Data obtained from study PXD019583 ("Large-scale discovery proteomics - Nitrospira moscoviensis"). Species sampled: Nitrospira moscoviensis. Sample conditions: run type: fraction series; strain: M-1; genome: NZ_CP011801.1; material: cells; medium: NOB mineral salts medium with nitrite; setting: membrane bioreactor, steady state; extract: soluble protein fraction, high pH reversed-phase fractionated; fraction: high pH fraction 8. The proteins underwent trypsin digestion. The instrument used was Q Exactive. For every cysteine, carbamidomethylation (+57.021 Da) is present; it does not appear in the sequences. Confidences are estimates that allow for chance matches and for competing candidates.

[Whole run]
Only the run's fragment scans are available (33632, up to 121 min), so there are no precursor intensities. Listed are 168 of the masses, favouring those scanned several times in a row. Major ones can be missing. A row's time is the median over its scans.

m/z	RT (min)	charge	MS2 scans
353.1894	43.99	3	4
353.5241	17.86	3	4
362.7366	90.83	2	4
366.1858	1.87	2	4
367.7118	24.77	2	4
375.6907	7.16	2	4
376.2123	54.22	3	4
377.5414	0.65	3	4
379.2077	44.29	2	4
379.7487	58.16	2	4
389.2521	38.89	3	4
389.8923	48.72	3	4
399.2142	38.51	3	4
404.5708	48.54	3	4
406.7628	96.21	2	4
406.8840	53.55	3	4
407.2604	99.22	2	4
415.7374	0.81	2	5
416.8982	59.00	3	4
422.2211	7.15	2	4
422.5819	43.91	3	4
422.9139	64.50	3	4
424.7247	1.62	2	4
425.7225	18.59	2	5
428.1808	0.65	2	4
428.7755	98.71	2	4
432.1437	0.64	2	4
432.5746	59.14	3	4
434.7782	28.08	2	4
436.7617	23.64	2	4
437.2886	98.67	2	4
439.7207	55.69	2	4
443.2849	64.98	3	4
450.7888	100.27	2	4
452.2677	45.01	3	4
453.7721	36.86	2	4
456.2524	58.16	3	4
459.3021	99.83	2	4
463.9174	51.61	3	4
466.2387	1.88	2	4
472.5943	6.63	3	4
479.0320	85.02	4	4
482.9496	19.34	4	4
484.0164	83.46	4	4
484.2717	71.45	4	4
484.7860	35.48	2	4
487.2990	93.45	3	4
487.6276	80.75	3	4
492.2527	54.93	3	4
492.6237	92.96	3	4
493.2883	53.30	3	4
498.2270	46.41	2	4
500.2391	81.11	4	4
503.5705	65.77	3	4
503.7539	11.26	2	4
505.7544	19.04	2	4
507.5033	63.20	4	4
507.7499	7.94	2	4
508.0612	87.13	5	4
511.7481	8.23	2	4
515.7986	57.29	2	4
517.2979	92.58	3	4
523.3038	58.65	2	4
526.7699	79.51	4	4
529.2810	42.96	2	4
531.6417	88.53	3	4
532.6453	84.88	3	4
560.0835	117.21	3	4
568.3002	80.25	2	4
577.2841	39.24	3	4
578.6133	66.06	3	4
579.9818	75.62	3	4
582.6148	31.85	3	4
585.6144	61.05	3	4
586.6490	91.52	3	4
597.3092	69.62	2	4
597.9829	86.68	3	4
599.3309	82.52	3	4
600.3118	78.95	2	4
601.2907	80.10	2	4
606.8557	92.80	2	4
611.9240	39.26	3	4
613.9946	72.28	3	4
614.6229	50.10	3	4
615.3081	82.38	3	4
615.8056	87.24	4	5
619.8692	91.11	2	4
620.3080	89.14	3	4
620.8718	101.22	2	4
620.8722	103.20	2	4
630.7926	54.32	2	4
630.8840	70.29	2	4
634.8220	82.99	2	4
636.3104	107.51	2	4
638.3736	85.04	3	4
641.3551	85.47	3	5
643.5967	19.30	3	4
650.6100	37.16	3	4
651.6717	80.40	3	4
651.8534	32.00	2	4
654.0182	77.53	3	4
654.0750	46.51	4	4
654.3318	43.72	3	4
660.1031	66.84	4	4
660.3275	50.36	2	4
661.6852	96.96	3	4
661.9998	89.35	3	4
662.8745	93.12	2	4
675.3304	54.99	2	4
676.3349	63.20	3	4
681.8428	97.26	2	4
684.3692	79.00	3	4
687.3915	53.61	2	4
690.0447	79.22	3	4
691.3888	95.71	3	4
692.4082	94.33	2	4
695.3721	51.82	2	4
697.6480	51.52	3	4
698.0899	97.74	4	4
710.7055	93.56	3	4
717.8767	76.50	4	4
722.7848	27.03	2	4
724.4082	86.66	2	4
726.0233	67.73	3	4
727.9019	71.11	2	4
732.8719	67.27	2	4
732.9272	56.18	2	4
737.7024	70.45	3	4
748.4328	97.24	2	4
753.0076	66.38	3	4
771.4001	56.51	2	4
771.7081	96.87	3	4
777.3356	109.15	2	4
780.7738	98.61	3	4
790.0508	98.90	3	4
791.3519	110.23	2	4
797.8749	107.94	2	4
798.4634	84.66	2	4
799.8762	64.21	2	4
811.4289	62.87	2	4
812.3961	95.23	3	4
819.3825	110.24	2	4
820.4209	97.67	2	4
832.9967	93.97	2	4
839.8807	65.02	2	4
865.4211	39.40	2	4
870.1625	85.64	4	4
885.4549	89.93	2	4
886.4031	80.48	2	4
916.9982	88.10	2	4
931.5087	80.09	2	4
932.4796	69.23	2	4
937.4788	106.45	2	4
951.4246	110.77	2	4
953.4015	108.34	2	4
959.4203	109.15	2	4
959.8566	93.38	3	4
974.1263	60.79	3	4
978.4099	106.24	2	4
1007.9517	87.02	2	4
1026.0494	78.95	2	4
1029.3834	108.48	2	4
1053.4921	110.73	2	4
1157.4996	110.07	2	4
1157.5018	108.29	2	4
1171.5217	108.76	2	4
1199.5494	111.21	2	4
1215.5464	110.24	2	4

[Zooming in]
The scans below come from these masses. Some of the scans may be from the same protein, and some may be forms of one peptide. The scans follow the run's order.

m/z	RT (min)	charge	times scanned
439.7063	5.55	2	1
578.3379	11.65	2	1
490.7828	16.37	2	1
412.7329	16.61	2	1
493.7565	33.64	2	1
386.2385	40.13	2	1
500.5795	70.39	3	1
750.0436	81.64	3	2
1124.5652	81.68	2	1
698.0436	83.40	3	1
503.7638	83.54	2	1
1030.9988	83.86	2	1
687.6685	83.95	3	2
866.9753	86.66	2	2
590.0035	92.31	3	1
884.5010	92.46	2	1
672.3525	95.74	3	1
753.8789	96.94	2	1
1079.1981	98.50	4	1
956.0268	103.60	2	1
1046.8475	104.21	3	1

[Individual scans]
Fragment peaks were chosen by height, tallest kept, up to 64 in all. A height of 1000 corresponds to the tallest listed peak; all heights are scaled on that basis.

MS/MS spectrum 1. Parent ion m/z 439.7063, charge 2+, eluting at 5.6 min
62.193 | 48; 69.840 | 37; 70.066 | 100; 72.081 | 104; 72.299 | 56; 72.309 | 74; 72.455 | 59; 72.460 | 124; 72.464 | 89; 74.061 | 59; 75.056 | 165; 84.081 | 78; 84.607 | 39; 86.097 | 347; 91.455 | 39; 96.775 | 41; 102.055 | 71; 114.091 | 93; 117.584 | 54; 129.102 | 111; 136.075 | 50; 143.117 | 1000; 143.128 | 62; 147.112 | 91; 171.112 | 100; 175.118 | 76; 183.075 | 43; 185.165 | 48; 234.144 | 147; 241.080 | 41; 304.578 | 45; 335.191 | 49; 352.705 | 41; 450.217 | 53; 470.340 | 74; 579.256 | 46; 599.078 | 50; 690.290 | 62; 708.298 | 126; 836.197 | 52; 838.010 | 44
Best hit: GIEEDTSK (prob. 99%)
Ions assigned: 74.061 imm(T); 84.081 imm(K-NH3); 86.097 imm(L/I); 102.055 imm(E); 129.102 y1-H2O; 143.117 a2; 147.112 y1; 171.112 b2; 234.144 y2; 335.191 y3; 450.217 y4; 579.256 y5; 690.290 y6-H2O; 708.298 y6

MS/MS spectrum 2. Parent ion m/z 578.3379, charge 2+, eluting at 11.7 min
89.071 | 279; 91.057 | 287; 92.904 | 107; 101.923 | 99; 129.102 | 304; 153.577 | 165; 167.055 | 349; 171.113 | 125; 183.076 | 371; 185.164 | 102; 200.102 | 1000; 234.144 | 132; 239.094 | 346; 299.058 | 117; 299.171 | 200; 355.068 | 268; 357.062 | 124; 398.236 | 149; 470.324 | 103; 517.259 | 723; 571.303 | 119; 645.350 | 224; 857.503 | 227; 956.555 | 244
Best hit: AQVVLKPGESK (prob. 99%)
Ions assigned: 129.102 y1-H2O; 183.076 b2-NH3; 200.102 b2; 234.144 y2; 299.171 b3; 398.236 b4; 517.259 y5; 645.350 y6; 857.503 y8; 956.555 y9

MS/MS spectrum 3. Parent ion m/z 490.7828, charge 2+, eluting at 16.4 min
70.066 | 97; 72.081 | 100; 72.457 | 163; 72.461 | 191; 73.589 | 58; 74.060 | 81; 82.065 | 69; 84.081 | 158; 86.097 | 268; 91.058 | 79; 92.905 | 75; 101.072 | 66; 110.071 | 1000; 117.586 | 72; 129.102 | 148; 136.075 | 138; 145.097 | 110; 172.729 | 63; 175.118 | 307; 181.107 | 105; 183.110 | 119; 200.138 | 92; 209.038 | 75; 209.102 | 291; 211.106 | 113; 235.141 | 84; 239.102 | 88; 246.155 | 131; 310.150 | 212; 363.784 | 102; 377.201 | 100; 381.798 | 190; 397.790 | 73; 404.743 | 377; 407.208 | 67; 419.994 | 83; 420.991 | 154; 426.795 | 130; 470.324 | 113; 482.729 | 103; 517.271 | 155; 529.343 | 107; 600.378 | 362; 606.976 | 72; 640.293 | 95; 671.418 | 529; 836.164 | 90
Best hit: TAHAALGLAR (prob. 99%)
Ions assigned: 74.060 a1; 86.097 imm(L/I); 110.071 imm(H); 145.097 a2; 175.118 y1; 181.107 internal AH-CO; 209.102 internal AH; 246.155 y2; 310.150 b3; 404.743 y8^2+; 529.343 y5; 600.378 y6; 671.418 y7

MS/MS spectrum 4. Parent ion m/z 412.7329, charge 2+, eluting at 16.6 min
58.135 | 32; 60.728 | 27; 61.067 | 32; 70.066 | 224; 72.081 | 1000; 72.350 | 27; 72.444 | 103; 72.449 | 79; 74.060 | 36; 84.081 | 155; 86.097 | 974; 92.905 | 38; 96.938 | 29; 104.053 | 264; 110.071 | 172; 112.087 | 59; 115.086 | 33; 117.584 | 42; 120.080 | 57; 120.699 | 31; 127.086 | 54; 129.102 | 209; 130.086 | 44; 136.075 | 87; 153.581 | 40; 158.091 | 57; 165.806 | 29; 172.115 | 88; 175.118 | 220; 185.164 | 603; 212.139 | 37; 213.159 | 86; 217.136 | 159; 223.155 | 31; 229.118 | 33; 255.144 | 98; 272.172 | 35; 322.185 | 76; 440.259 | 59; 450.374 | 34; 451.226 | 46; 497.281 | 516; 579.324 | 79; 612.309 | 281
Best hit: VLDGPAPR (prob. 98%)
Ions assigned: 70.066 imm(P); 72.081 imm(V); 86.097 imm(L/I); 112.087 imm(R-NH3); 158.091 y1-NH3; 175.118 y1; 185.164 a2; 213.159 b2; 229.118 internal LD; 255.144 y2-NH3; 272.172 y2; 440.259 y4; 497.281 y5; 612.309 y6

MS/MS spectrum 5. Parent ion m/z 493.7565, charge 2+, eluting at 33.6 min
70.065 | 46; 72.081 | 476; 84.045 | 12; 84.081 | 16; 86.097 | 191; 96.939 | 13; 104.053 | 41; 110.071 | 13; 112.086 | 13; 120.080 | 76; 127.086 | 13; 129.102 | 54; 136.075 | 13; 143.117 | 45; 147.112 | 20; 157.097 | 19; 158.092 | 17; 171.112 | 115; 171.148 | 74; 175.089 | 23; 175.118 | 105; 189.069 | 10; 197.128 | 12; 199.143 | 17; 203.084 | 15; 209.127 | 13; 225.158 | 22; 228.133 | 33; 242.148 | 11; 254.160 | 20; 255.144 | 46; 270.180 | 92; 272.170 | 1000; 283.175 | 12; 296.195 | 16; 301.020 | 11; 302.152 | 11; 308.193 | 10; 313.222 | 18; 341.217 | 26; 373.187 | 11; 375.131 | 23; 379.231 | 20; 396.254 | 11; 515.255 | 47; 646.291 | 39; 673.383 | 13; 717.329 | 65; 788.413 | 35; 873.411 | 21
Best hit: LGVAMGADPR (prob. 99%)
Ions assigned: 70.065 imm(P); 72.081 imm(V); 86.097 imm(L/I); 104.053 imm(M); 112.086 imm(R-NH3); 129.102 internal GV-CO; 143.117 a2; 157.097 internal GV; 158.092 y1-NH3; 171.112 b2; 175.089 internal AM-CO; 175.118 y1; 189.069 internal MG; 203.084 internal AM; 228.133 internal GVA; 254.160 y2-H2O; 255.144 y2-NH3; 270.180 b3; 272.170 y2; 302.152 internal VAM; 313.222 a4; 341.217 b4; 375.131 internal MGAD; 515.255 y5; 646.291 y6; 717.329 y7; 873.411 y9

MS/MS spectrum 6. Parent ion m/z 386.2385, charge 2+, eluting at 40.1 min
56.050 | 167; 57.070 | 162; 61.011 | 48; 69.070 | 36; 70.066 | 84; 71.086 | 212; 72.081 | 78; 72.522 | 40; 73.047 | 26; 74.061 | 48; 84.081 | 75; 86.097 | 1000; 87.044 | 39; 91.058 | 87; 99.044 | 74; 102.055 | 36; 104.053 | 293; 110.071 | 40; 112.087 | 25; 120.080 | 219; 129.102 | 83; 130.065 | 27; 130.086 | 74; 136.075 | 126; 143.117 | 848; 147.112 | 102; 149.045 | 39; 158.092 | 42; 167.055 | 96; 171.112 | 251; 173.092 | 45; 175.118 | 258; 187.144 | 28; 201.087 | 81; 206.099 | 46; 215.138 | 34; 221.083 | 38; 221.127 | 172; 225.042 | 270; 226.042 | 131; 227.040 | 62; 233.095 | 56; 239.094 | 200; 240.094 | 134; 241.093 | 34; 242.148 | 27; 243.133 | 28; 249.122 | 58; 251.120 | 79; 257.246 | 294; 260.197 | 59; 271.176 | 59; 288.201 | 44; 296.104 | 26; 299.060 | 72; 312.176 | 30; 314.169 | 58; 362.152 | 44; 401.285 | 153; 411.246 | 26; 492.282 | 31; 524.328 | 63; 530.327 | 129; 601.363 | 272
Best hit: GLAEIIR (prob. 99%)
Ions assigned: 86.097 imm(L/I); 102.055 imm(E); 112.087 imm(R-NH3); 143.117 a2; 158.092 y1-NH3; 171.112 b2; 173.092 internal AE-CO; 175.118 y1; 201.087 internal AE; 215.138 internal EI-CO; 242.148 b3; 243.133 internal EI; 271.176 y2-NH3; 288.201 y2; 314.169 internal LAE; 401.285 y3; 530.327 y4; 601.363 y5

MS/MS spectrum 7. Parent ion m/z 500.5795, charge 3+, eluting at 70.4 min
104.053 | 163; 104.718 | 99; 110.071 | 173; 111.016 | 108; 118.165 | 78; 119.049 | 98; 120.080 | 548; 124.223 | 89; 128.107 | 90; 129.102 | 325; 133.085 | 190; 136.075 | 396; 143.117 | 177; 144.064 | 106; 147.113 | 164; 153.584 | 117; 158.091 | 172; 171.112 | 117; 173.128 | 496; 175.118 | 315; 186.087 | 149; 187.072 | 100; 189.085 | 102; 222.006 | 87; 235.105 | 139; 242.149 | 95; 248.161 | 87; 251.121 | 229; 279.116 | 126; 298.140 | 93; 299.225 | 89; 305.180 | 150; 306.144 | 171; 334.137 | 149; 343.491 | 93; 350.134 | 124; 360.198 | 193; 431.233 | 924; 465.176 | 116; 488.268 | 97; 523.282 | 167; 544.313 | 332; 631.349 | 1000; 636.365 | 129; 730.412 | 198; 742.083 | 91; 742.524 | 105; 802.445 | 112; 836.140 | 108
Best hit: MFADYAAVSIANAR (prob. 99%)
Ions assigned: 104.053 imm(M); 120.080 imm(F); 136.075 imm(Y); 143.117 internal AV-CO; 158.091 y1-NH3; 171.112 internal AV; 175.118 y1; 186.087 internal AN; 187.072 internal AD; 235.105 internal YA; 242.149 internal AAV; 251.121 a2; 279.116 b2; 306.144 internal YAA; 334.137 internal FAD; 350.134 internal ADY; 360.198 y3; 431.233 y4; 465.176 b4; 544.313 y5; 631.349 y6; 730.412 y7

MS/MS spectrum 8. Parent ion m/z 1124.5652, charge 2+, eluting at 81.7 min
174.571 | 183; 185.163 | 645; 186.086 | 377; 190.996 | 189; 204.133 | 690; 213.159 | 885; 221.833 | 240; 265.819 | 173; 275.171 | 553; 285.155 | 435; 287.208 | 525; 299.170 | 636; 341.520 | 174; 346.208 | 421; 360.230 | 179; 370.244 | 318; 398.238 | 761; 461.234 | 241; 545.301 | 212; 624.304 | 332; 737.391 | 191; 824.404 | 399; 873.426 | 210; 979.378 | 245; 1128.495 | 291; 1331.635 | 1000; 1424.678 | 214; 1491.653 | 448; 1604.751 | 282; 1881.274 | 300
Best hit: VLGQVFLCPCHLSIYDAAGK (prob. 99%)
Ions assigned: 185.163 a2; 186.086 internal GQ; 204.133 y2; 213.159 b2; 275.171 y3; 285.155 internal GQV; 299.170 internal LGQ; 346.208 y4; 360.230 internal VFL; 370.244 a4; 398.238 b4; 461.234 y5; 824.404 y8; 1331.635 y12; 1491.653 y13; 1604.751 y14

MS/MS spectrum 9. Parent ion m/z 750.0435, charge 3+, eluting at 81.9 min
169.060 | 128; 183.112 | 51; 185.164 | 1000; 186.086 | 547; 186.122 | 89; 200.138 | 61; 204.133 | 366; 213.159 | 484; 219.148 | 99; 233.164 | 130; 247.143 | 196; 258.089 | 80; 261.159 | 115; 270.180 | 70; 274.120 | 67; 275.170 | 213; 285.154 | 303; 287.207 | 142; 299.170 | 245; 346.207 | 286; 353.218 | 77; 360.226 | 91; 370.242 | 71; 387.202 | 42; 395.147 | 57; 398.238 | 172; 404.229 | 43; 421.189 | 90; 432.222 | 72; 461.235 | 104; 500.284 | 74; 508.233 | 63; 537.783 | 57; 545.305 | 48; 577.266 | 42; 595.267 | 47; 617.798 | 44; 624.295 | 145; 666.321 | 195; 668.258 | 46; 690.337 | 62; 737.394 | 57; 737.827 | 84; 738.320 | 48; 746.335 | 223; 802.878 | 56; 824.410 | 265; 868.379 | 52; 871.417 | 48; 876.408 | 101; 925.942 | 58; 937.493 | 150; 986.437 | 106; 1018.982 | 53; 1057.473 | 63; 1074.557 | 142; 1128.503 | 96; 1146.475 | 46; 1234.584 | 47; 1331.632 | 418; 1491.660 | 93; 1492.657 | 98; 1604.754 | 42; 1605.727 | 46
The same neutral mass as scan 8, at another charge and at about the same time. Shared peaks include that scan's y2, y3, y4, y5, y8, y12, y13 and y14.
Best hit: VLGQVFLCPCHLSIYDAAGK (prob. 99%)
Ions assigned: 185.164 a2; 186.086 internal GQ; 186.122 y2-H2O; 204.133 y2; 213.159 b2; 219.148 internal VF-CO; 233.164 internal FL-CO; 247.143 internal VF; 258.089 internal CP; 261.159 internal FL; 270.180 b3; 274.120 internal LC; 275.170 y3; 285.154 internal GQV; 299.170 internal LGQ; 346.207 y4; 360.226 internal VFL; 370.242 a4; 395.147 internal PCH; 398.238 b4; 421.189 internal FLC; 432.222 internal GQVF; 461.235 y5; 508.233 internal PCHL; 537.783 y10^2+; 595.267 internal PCHLS; 617.798 y11^2+; 624.295 y6; 666.321 y12^2+; 737.827 y13-NH3^2+; 746.335 y13^2+; 802.878 y14^2+; 824.410 y8; 876.408 y15^2+; 925.942 y16^2+; 937.493 y9; 1074.557 y10; 1234.584 y11; 1331.632 y12; 1491.660 y13; 1492.657 y13 iso1; 1604.754 y14

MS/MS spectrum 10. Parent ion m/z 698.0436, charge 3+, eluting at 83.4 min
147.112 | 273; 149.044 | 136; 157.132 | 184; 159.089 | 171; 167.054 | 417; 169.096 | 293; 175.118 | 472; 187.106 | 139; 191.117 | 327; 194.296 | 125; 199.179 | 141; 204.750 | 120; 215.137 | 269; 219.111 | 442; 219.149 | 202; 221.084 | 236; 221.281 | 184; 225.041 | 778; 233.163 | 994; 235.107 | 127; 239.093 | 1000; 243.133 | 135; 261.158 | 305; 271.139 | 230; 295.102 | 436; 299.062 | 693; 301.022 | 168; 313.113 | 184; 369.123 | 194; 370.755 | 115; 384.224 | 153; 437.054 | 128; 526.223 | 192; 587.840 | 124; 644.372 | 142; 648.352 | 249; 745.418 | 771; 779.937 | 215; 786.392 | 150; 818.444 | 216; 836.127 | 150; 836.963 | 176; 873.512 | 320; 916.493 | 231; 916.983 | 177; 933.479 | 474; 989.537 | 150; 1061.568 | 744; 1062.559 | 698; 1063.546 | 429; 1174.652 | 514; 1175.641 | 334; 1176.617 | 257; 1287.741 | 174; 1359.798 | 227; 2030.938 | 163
Best hit: IFGTDGAAALLGMKPTTLASR at M+1 (prob. 90%)
Ions assigned: 175.118 y1; 233.163 a2; 261.158 b2; 271.139 internal GAAA; 587.840 y11^2+; 644.372 y12^2+; 745.418 y7; 836.963 y17^2+; 873.512 y8; 989.537 y20^2+; 1061.568 y10; 1174.652 y11; 1287.741 y12

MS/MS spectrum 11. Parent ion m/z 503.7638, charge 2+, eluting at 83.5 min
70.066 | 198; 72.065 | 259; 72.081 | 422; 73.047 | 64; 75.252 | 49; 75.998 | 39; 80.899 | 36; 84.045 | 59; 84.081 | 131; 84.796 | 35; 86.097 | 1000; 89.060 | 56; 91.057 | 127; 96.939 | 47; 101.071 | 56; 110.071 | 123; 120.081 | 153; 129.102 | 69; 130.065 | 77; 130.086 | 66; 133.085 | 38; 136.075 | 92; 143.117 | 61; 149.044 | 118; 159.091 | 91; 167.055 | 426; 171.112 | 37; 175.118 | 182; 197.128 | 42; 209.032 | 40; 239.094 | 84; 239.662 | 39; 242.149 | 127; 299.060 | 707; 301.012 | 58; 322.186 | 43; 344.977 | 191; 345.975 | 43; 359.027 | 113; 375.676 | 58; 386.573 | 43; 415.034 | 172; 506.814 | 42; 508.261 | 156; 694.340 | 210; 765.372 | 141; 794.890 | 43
Best hit: AGLAWWFR (prob. 99%)
Ions assigned: 86.097 imm(L/I); 101.071 a2; 120.081 imm(F); 159.091 imm(W); 175.118 y1; 242.149 b3; 322.186 y2; 508.261 y3; 694.340 y4; 765.372 y5

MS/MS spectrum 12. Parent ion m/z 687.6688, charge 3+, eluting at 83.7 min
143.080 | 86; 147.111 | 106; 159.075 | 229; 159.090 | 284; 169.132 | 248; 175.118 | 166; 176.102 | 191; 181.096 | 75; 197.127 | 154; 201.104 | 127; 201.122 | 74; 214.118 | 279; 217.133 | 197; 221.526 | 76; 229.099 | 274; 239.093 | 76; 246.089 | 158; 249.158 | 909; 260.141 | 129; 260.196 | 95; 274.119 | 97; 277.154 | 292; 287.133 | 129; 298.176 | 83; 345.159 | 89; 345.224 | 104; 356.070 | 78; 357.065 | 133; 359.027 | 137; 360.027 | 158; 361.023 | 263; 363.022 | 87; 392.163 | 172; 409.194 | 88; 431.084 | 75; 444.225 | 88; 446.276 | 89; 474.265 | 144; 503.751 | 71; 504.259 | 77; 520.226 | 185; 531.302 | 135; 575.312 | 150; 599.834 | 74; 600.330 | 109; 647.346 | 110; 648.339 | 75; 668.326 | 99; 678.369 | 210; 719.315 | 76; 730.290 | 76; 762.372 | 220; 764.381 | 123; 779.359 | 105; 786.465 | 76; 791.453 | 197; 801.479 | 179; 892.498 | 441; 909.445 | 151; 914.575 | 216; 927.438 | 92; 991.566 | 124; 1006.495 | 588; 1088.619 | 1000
Best hit: YLMKPMYQPFDNSWLK (prob. 99%)
Ions assigned: 147.111 y1; 159.090 imm(W); 249.158 a2; 260.196 y2; 277.154 b2; 392.163 internal PMY; 446.276 y3; 503.751 y8^2+; 647.346 y5; 762.372 y6; 764.381 b6; 909.445 y7; 927.438 b7; 1006.495 y8

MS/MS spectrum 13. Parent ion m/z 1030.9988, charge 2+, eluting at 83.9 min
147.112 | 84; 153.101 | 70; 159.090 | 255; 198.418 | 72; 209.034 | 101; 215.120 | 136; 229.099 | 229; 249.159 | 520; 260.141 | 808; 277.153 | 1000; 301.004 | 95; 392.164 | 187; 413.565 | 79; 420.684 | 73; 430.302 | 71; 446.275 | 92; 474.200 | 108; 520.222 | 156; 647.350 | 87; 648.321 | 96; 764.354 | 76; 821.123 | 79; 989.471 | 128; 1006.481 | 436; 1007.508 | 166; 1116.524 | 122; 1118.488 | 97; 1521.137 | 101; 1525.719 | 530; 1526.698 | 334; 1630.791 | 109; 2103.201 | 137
The same neutral mass as scan 12, at another charge and at about the same time. Recurring here: scan 12's b2, y1, y3 and y5.
Best hit: YLMKPMYQPFDNSWLK (prob. 90%)
Ions assigned: 147.112 y1; 159.090 imm(W); 229.099 internal PM; 249.159 a2; 260.141 internal MK; 277.153 b2; 392.164 internal PMY; 446.275 y3; 474.200 internal PFDN; 520.222 internal PMYQ; 647.350 y5; 989.471 y8-NH3; 1525.719 y12

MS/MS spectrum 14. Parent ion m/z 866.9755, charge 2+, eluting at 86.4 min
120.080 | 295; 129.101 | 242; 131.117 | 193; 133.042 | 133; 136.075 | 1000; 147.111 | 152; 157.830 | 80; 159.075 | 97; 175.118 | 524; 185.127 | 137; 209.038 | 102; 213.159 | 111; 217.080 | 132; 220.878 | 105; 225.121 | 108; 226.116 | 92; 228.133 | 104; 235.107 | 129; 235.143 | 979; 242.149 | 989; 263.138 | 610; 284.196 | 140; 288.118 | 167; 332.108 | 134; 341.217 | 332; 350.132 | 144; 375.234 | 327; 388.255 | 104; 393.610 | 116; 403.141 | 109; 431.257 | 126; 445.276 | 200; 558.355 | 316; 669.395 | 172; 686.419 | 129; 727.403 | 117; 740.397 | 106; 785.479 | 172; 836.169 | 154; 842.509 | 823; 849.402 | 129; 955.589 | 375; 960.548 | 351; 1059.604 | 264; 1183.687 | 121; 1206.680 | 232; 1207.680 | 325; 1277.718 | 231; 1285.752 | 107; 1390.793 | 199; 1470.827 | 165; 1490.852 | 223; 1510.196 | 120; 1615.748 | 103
Best hit: VYADTDLLGVQLGGALK (prob. 99%)
Ions assigned: 129.101 y1-H2O; 136.075 imm(Y); 147.111 y1; 185.127 internal AL; 217.080 internal DT; 228.133 internal VQ; 235.107 internal YA; 235.143 a2; 242.149 internal QL; 263.138 b2; 284.196 internal LLG; 288.118 internal ADT; 332.108 internal DTD; 341.217 internal VQL; 350.132 internal YAD; 388.255 y4; 403.141 internal ADTD; 445.276 y5; 558.355 y6; 669.395 y7-NH3; 686.419 y7; 727.403 y15-NH3^2+; 785.479 y8; 842.509 y9; 955.589 y10; 1183.687 y12; 1470.827 y15

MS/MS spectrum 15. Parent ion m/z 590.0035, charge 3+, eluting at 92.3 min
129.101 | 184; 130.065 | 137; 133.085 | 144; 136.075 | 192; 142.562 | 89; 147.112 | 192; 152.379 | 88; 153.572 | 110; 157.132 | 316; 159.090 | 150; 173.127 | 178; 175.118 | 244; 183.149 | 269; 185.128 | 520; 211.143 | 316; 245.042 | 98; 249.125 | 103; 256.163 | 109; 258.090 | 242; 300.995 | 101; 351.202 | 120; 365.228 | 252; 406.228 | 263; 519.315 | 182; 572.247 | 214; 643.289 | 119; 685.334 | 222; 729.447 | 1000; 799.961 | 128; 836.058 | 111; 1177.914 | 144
Best hit: ALAPCLSNIVPLISATK (prob. 90%)
Ions assigned: 129.101 y1-H2O; 147.112 y1; 157.132 a2; 183.149 internal PL-CO; 185.128 b2; 211.143 internal PL; 256.163 b3; 258.090 internal PC; 365.228 y7^2+; 406.228 y4; 519.315 y5; 572.247 internal PCLSN; 685.334 internal PCLSNI; 729.447 y7

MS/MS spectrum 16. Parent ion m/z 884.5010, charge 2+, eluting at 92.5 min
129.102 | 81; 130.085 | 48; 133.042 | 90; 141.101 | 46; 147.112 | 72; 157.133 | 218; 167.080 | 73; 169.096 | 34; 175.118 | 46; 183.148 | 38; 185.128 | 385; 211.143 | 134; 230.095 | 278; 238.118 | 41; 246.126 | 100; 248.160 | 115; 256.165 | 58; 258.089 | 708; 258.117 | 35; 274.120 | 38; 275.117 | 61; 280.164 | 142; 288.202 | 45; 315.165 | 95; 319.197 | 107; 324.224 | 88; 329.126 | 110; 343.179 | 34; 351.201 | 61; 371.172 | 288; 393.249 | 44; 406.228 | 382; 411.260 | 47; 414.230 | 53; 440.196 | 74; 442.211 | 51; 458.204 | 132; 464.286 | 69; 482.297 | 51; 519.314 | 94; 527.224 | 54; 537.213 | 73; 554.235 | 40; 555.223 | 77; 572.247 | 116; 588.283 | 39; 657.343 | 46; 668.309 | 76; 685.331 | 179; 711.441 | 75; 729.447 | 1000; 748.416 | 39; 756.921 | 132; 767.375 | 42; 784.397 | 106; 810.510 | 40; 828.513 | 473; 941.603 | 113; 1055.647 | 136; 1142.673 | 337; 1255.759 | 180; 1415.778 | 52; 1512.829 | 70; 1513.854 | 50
Same neutral mass as scan 15, at another charge and at about the same time. The peaks in common include that scan's b2, b3, y1, y4, y5 and y7.
Best hit: ALAPCLSNIVPLISATK (prob. 99%)
Ions assigned: 129.102 y1-H2O; 130.085 y1-NH3; 133.042 imm(C(cam)); 141.101 internal AP-CO; 147.112 y1; 157.133 a2; 169.096 internal AP; 183.148 internal PL-CO; 185.128 b2; 211.143 internal PL; 230.095 internal PC-CO; 246.126 internal CL-CO; 248.160 y2; 256.165 b3; 258.089 internal PC; 274.120 internal CL; 315.165 internal LSN; 319.197 y3; 324.224 internal PLI; 329.126 internal APC; 371.172 internal PCL; 406.228 y4; 411.260 internal PLIS; 414.230 internal SNIV; 442.211 internal LAPC; 458.204 internal PCLS; 482.297 internal PLISA; 519.314 y5; 572.247 internal PCLSN; 685.331 internal PCLSNI; 711.441 y7-H2O; 729.447 y7; 748.416 y14-NH3^2+; 756.921 y14^2+; 810.510 y8-H2O; 828.513 y8; 941.603 y9; 1055.647 y10; 1142.673 y11; 1255.759 y12; 1415.778 y13; 1512.829 y14

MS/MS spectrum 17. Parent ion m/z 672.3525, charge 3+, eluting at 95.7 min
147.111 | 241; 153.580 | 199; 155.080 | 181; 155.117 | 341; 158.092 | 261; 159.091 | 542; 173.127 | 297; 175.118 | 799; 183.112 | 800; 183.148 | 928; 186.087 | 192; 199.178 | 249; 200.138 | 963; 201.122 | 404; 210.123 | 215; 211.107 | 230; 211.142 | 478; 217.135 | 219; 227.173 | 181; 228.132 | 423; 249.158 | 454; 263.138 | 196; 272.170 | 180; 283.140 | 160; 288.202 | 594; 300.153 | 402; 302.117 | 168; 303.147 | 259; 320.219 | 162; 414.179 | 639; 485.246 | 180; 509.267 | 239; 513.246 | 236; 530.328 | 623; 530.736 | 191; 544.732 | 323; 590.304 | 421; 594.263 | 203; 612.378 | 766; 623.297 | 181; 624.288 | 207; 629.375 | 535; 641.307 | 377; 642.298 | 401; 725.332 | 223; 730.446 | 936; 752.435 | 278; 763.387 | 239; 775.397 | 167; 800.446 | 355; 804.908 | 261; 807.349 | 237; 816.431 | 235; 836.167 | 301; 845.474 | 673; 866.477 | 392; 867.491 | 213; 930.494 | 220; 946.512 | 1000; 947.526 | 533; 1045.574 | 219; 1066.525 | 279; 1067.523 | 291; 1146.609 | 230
Best hit: QVPMGQVETVTDSLIELR (prob. 99%)
Ions assigned: 158.092 y1-NH3; 175.118 y1; 200.138 a2; 210.123 b2-H2O; 211.107 b2-NH3; 228.132 b2; 288.202 y2; 414.179 internal PMGQ; 513.246 b5; 530.328 y4; 623.297 b6-H2O; 624.288 b6-NH3; 641.307 b6; 730.446 y6; 845.474 y7; 946.512 y8; 1045.574 y9

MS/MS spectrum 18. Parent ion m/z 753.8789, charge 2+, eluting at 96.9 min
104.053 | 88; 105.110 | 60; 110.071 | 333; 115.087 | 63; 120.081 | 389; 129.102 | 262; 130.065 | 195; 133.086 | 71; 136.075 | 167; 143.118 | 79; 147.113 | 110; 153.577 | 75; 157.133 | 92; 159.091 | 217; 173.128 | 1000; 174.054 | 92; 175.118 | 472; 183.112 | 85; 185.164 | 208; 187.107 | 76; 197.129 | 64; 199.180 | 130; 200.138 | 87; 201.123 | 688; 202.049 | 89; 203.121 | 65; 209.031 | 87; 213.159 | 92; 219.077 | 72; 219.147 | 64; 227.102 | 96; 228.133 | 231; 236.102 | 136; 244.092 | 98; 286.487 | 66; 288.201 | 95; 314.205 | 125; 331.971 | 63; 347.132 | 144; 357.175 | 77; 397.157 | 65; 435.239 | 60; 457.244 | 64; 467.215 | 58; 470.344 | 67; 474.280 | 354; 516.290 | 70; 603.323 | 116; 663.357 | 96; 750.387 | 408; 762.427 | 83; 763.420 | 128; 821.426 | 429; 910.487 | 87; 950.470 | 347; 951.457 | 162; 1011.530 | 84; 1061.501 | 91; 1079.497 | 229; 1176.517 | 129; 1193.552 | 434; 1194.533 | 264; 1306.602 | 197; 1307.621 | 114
Best hit: SLLNEEAFEWLR (prob. 99%)
Ions assigned: 120.081 imm(F); 159.091 imm(W); 173.128 a2; 175.118 y1; 183.112 b2-H2O; 200.138 internal LN-CO; 201.123 b2; 228.133 internal LN; 244.092 internal NE; 288.201 y2; 314.205 b3; 357.175 internal LNE; 474.280 y3; 603.323 y4; 750.387 y5; 821.426 y6; 950.470 y7; 1061.501 y8-H2O; 1176.517 y9-NH3; 1193.552 y9

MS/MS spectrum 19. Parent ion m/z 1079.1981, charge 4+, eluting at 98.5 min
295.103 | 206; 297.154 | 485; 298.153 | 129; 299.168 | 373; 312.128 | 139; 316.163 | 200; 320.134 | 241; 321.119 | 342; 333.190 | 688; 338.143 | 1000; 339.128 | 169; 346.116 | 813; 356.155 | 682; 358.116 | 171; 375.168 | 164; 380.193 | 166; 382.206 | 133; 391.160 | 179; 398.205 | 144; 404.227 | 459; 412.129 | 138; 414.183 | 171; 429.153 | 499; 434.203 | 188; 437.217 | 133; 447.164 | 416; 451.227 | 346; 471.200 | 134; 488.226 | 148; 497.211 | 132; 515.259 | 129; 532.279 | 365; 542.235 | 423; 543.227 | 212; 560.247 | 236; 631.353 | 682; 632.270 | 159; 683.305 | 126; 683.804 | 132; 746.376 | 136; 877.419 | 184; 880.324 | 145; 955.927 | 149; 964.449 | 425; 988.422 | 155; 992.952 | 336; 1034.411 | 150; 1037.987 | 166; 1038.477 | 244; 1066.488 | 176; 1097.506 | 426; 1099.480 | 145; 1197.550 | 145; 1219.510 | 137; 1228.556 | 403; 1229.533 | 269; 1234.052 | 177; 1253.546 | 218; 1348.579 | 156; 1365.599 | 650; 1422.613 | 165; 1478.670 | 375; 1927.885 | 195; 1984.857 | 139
Best hit: not identified

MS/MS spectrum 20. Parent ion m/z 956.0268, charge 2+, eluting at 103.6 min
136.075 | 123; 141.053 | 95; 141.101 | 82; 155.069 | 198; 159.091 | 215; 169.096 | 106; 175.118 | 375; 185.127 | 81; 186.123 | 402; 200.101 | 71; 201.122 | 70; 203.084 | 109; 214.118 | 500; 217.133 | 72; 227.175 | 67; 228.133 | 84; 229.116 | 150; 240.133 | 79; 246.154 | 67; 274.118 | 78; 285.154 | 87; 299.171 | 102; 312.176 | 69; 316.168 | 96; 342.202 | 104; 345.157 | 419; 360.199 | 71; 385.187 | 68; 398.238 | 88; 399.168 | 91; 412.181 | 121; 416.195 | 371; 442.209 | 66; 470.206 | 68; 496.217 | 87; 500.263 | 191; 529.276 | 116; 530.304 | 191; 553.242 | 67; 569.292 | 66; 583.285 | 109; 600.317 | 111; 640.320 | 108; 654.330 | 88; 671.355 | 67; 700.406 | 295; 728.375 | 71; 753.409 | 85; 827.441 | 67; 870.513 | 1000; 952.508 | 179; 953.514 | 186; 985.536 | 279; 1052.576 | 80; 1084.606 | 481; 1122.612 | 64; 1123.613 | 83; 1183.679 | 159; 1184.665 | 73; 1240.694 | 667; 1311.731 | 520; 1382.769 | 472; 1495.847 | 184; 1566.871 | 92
Best hit: NVMALAAGVVDGLGLGLNAR (prob. 99%)
Ions assigned: 175.118 y1; 185.127 internal AL; 186.123 a2; 200.101 internal AAG; 203.084 internal MA; 214.118 b2; 228.133 internal LN; 246.154 y2; 285.154 internal GLN; 299.171 internal LNA; 316.168 internal MAL; 345.157 b3; 360.199 y3; 398.238 internal LGLN; 399.168 b4-NH3; 416.195 b4; 529.276 b5; 530.304 y5; 583.285 b6-NH3; 600.317 b6; 654.330 b7-NH3; 671.355 b7; 700.406 y7; 728.375 b8; 827.441 b9; 870.513 y9; 985.536 y10; 1084.606 y11; 1183.679 y12; 1240.694 y13; 1311.731 y14; 1382.769 y15; 1495.847 y16; 1566.871 y17

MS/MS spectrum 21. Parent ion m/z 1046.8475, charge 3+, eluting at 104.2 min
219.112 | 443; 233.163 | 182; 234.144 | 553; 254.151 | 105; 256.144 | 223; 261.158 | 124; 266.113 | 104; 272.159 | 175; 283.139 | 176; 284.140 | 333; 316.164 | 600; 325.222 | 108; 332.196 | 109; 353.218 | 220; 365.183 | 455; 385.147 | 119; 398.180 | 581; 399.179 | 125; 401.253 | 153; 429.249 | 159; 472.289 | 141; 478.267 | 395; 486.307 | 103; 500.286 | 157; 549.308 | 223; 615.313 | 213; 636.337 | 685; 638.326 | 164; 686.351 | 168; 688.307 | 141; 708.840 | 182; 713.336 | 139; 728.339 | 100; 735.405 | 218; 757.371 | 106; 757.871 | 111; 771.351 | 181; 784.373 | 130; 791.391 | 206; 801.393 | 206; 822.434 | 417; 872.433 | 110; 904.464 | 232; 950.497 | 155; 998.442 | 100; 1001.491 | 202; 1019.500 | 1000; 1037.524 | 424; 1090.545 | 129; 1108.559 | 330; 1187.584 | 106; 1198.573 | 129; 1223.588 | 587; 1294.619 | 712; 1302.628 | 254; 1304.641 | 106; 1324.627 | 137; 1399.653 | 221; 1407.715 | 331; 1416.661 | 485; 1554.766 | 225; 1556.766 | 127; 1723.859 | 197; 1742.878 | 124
Best hit: FALSDKELDPWNPAFLADASQSVSALMSK (prob. 99%)
Ions assigned: 219.112 b2; 233.163 internal FL-CO; 234.144 y2; 254.151 internal ALS-H2O; 256.144 internal PW-CO; 261.158 internal FL; 272.159 internal ALS; 283.139 internal NPA; 284.140 internal PW; 316.164 internal PAF; 332.196 b3; 365.183 y3; 398.180 internal PWN; 429.249 internal PAFL; 478.267 y4; 500.286 internal PAFLA; 549.308 y5; 615.313 internal PAFLAD; 636.337 y6; 708.840 b12^2+; 713.336 internal PWNPAF; 735.405 y7; 757.371 b13^2+; 757.871 b13^2+ iso1; 784.373 b14-NH3^2+; 791.391 b7; 822.434 y8; 904.464 b8; 950.497 y9; 1001.491 b9-H2O; 1019.500 b9; 1037.524 y10; 1090.545 y11-H2O; 1108.559 y11; 1223.588 y12; 1294.619 y13; 1302.628 b11; 1399.653 b12-NH3; 1407.715 y14; 1416.661 b12; 1554.766 y15

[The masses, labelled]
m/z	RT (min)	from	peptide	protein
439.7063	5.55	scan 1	GIEEDTSK	gpsA
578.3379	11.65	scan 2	AQVVLKPGESK	EfeO-type cupredoxin-like domain-containing protein (A0A0K2GIV1)
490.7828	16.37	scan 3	TAHAALGLAR	gpsA
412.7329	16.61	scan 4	VLDGPAPR	Putative Quinol-cytochrome c reductase, FeS subunit, modulated with PRC-barrel (Modular protein) (A0A0K2G8A8)
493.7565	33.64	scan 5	LGVAMGADPR	gpsA
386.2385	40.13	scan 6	GLAEIIR	gpsA
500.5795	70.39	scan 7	MFADYAAVSIANAR	Transcriptional regulator, NifA subfamily, Fis Family (A0A0K2GHW8)
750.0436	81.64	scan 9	VLGQVFLCPCHLSIYDAAGK	Putative Quinol-cytochrome c reductase, FeS subunit, modulated with PRC-barrel (Modular protein) (A0A0K2G8A8)
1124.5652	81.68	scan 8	VLGQVFLCPCHLSIYDAAGK	Putative Quinol-cytochrome c reductase, FeS subunit, modulated with PRC-barrel (Modular protein) (A0A0K2G8A8)
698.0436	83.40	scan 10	IFGTDGAAALLGMKPTTLASR at M+1	Transcriptional regulator, NifA subfamily, Fis Family (A0A0K2GHW8)
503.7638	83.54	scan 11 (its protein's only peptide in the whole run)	AGLAWWFR	Putative Micrococcal nuclease-like nuclease (A0A0K2GCN5) (rests on one peptide)
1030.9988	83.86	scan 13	YLMKPMYQPFDNSWLK	Putative Quinol-cytochrome c reductase, FeS subunit, modulated with PRC-barrel (Modular protein) (A0A0K2G8A8)
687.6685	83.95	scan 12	YLMKPMYQPFDNSWLK	Putative Quinol-cytochrome c reductase, FeS subunit, modulated with PRC-barrel (Modular protein) (A0A0K2G8A8)
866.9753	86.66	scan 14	VYADTDLLGVQLGGALK	gpsA
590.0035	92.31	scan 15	ALAPCLSNIVPLISATK	gpsA
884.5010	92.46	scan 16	ALAPCLSNIVPLISATK	gpsA
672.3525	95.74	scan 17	QVPMGQVETVTDSLIELR	Putative Quinol-cytochrome c reductase, FeS subunit, modulated with PRC-barrel (Modular protein) (A0A0K2G8A8)
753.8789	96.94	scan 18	SLLNEEAFEWLR	Transcriptional regulator, NifA subfamily, Fis Family (A0A0K2GHW8)
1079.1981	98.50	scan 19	unassigned	-
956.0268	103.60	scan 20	NVMALAAGVVDGLGLGLNAR	gpsA
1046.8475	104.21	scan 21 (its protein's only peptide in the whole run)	FALSDKELDPWNPAFLADASQSVSALMSK	Lipoprotein SmpA/OmlA domain-containing protein (A0A0K2GJP1) (rests on one peptide)

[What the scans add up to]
- Scans 1, 3, 5, 6, 14, 15, 16 and 20: 7 peptides of Glycerol-3-phosphate dehydrogenase [NAD(P)+] (gpsA, A0A0K2G7I1). These scans cover residues 95-119, 181-217, 224-240 and 291-300 of its 341 residues.
- Scans 4, 8, 9, 12, 13 and 17: 4 peptides of Putative Quinol-cytochrome c reductase, FeS subunit, modulated with PRC-barrel (Modular protein) (NITMOv2_0734, A0A0K2G8A8). These scans cover residues 47-64, 142-157 and 252-279 of its 312 residues.
- Scans 7, 10 and 18: 3 peptides of Transcriptional regulator, NifA subfamily, Fis Family (NITMOv2_4144, A0A0K2GHW8). These scans cover residues 156-181 and 498-518 of its 531 residues.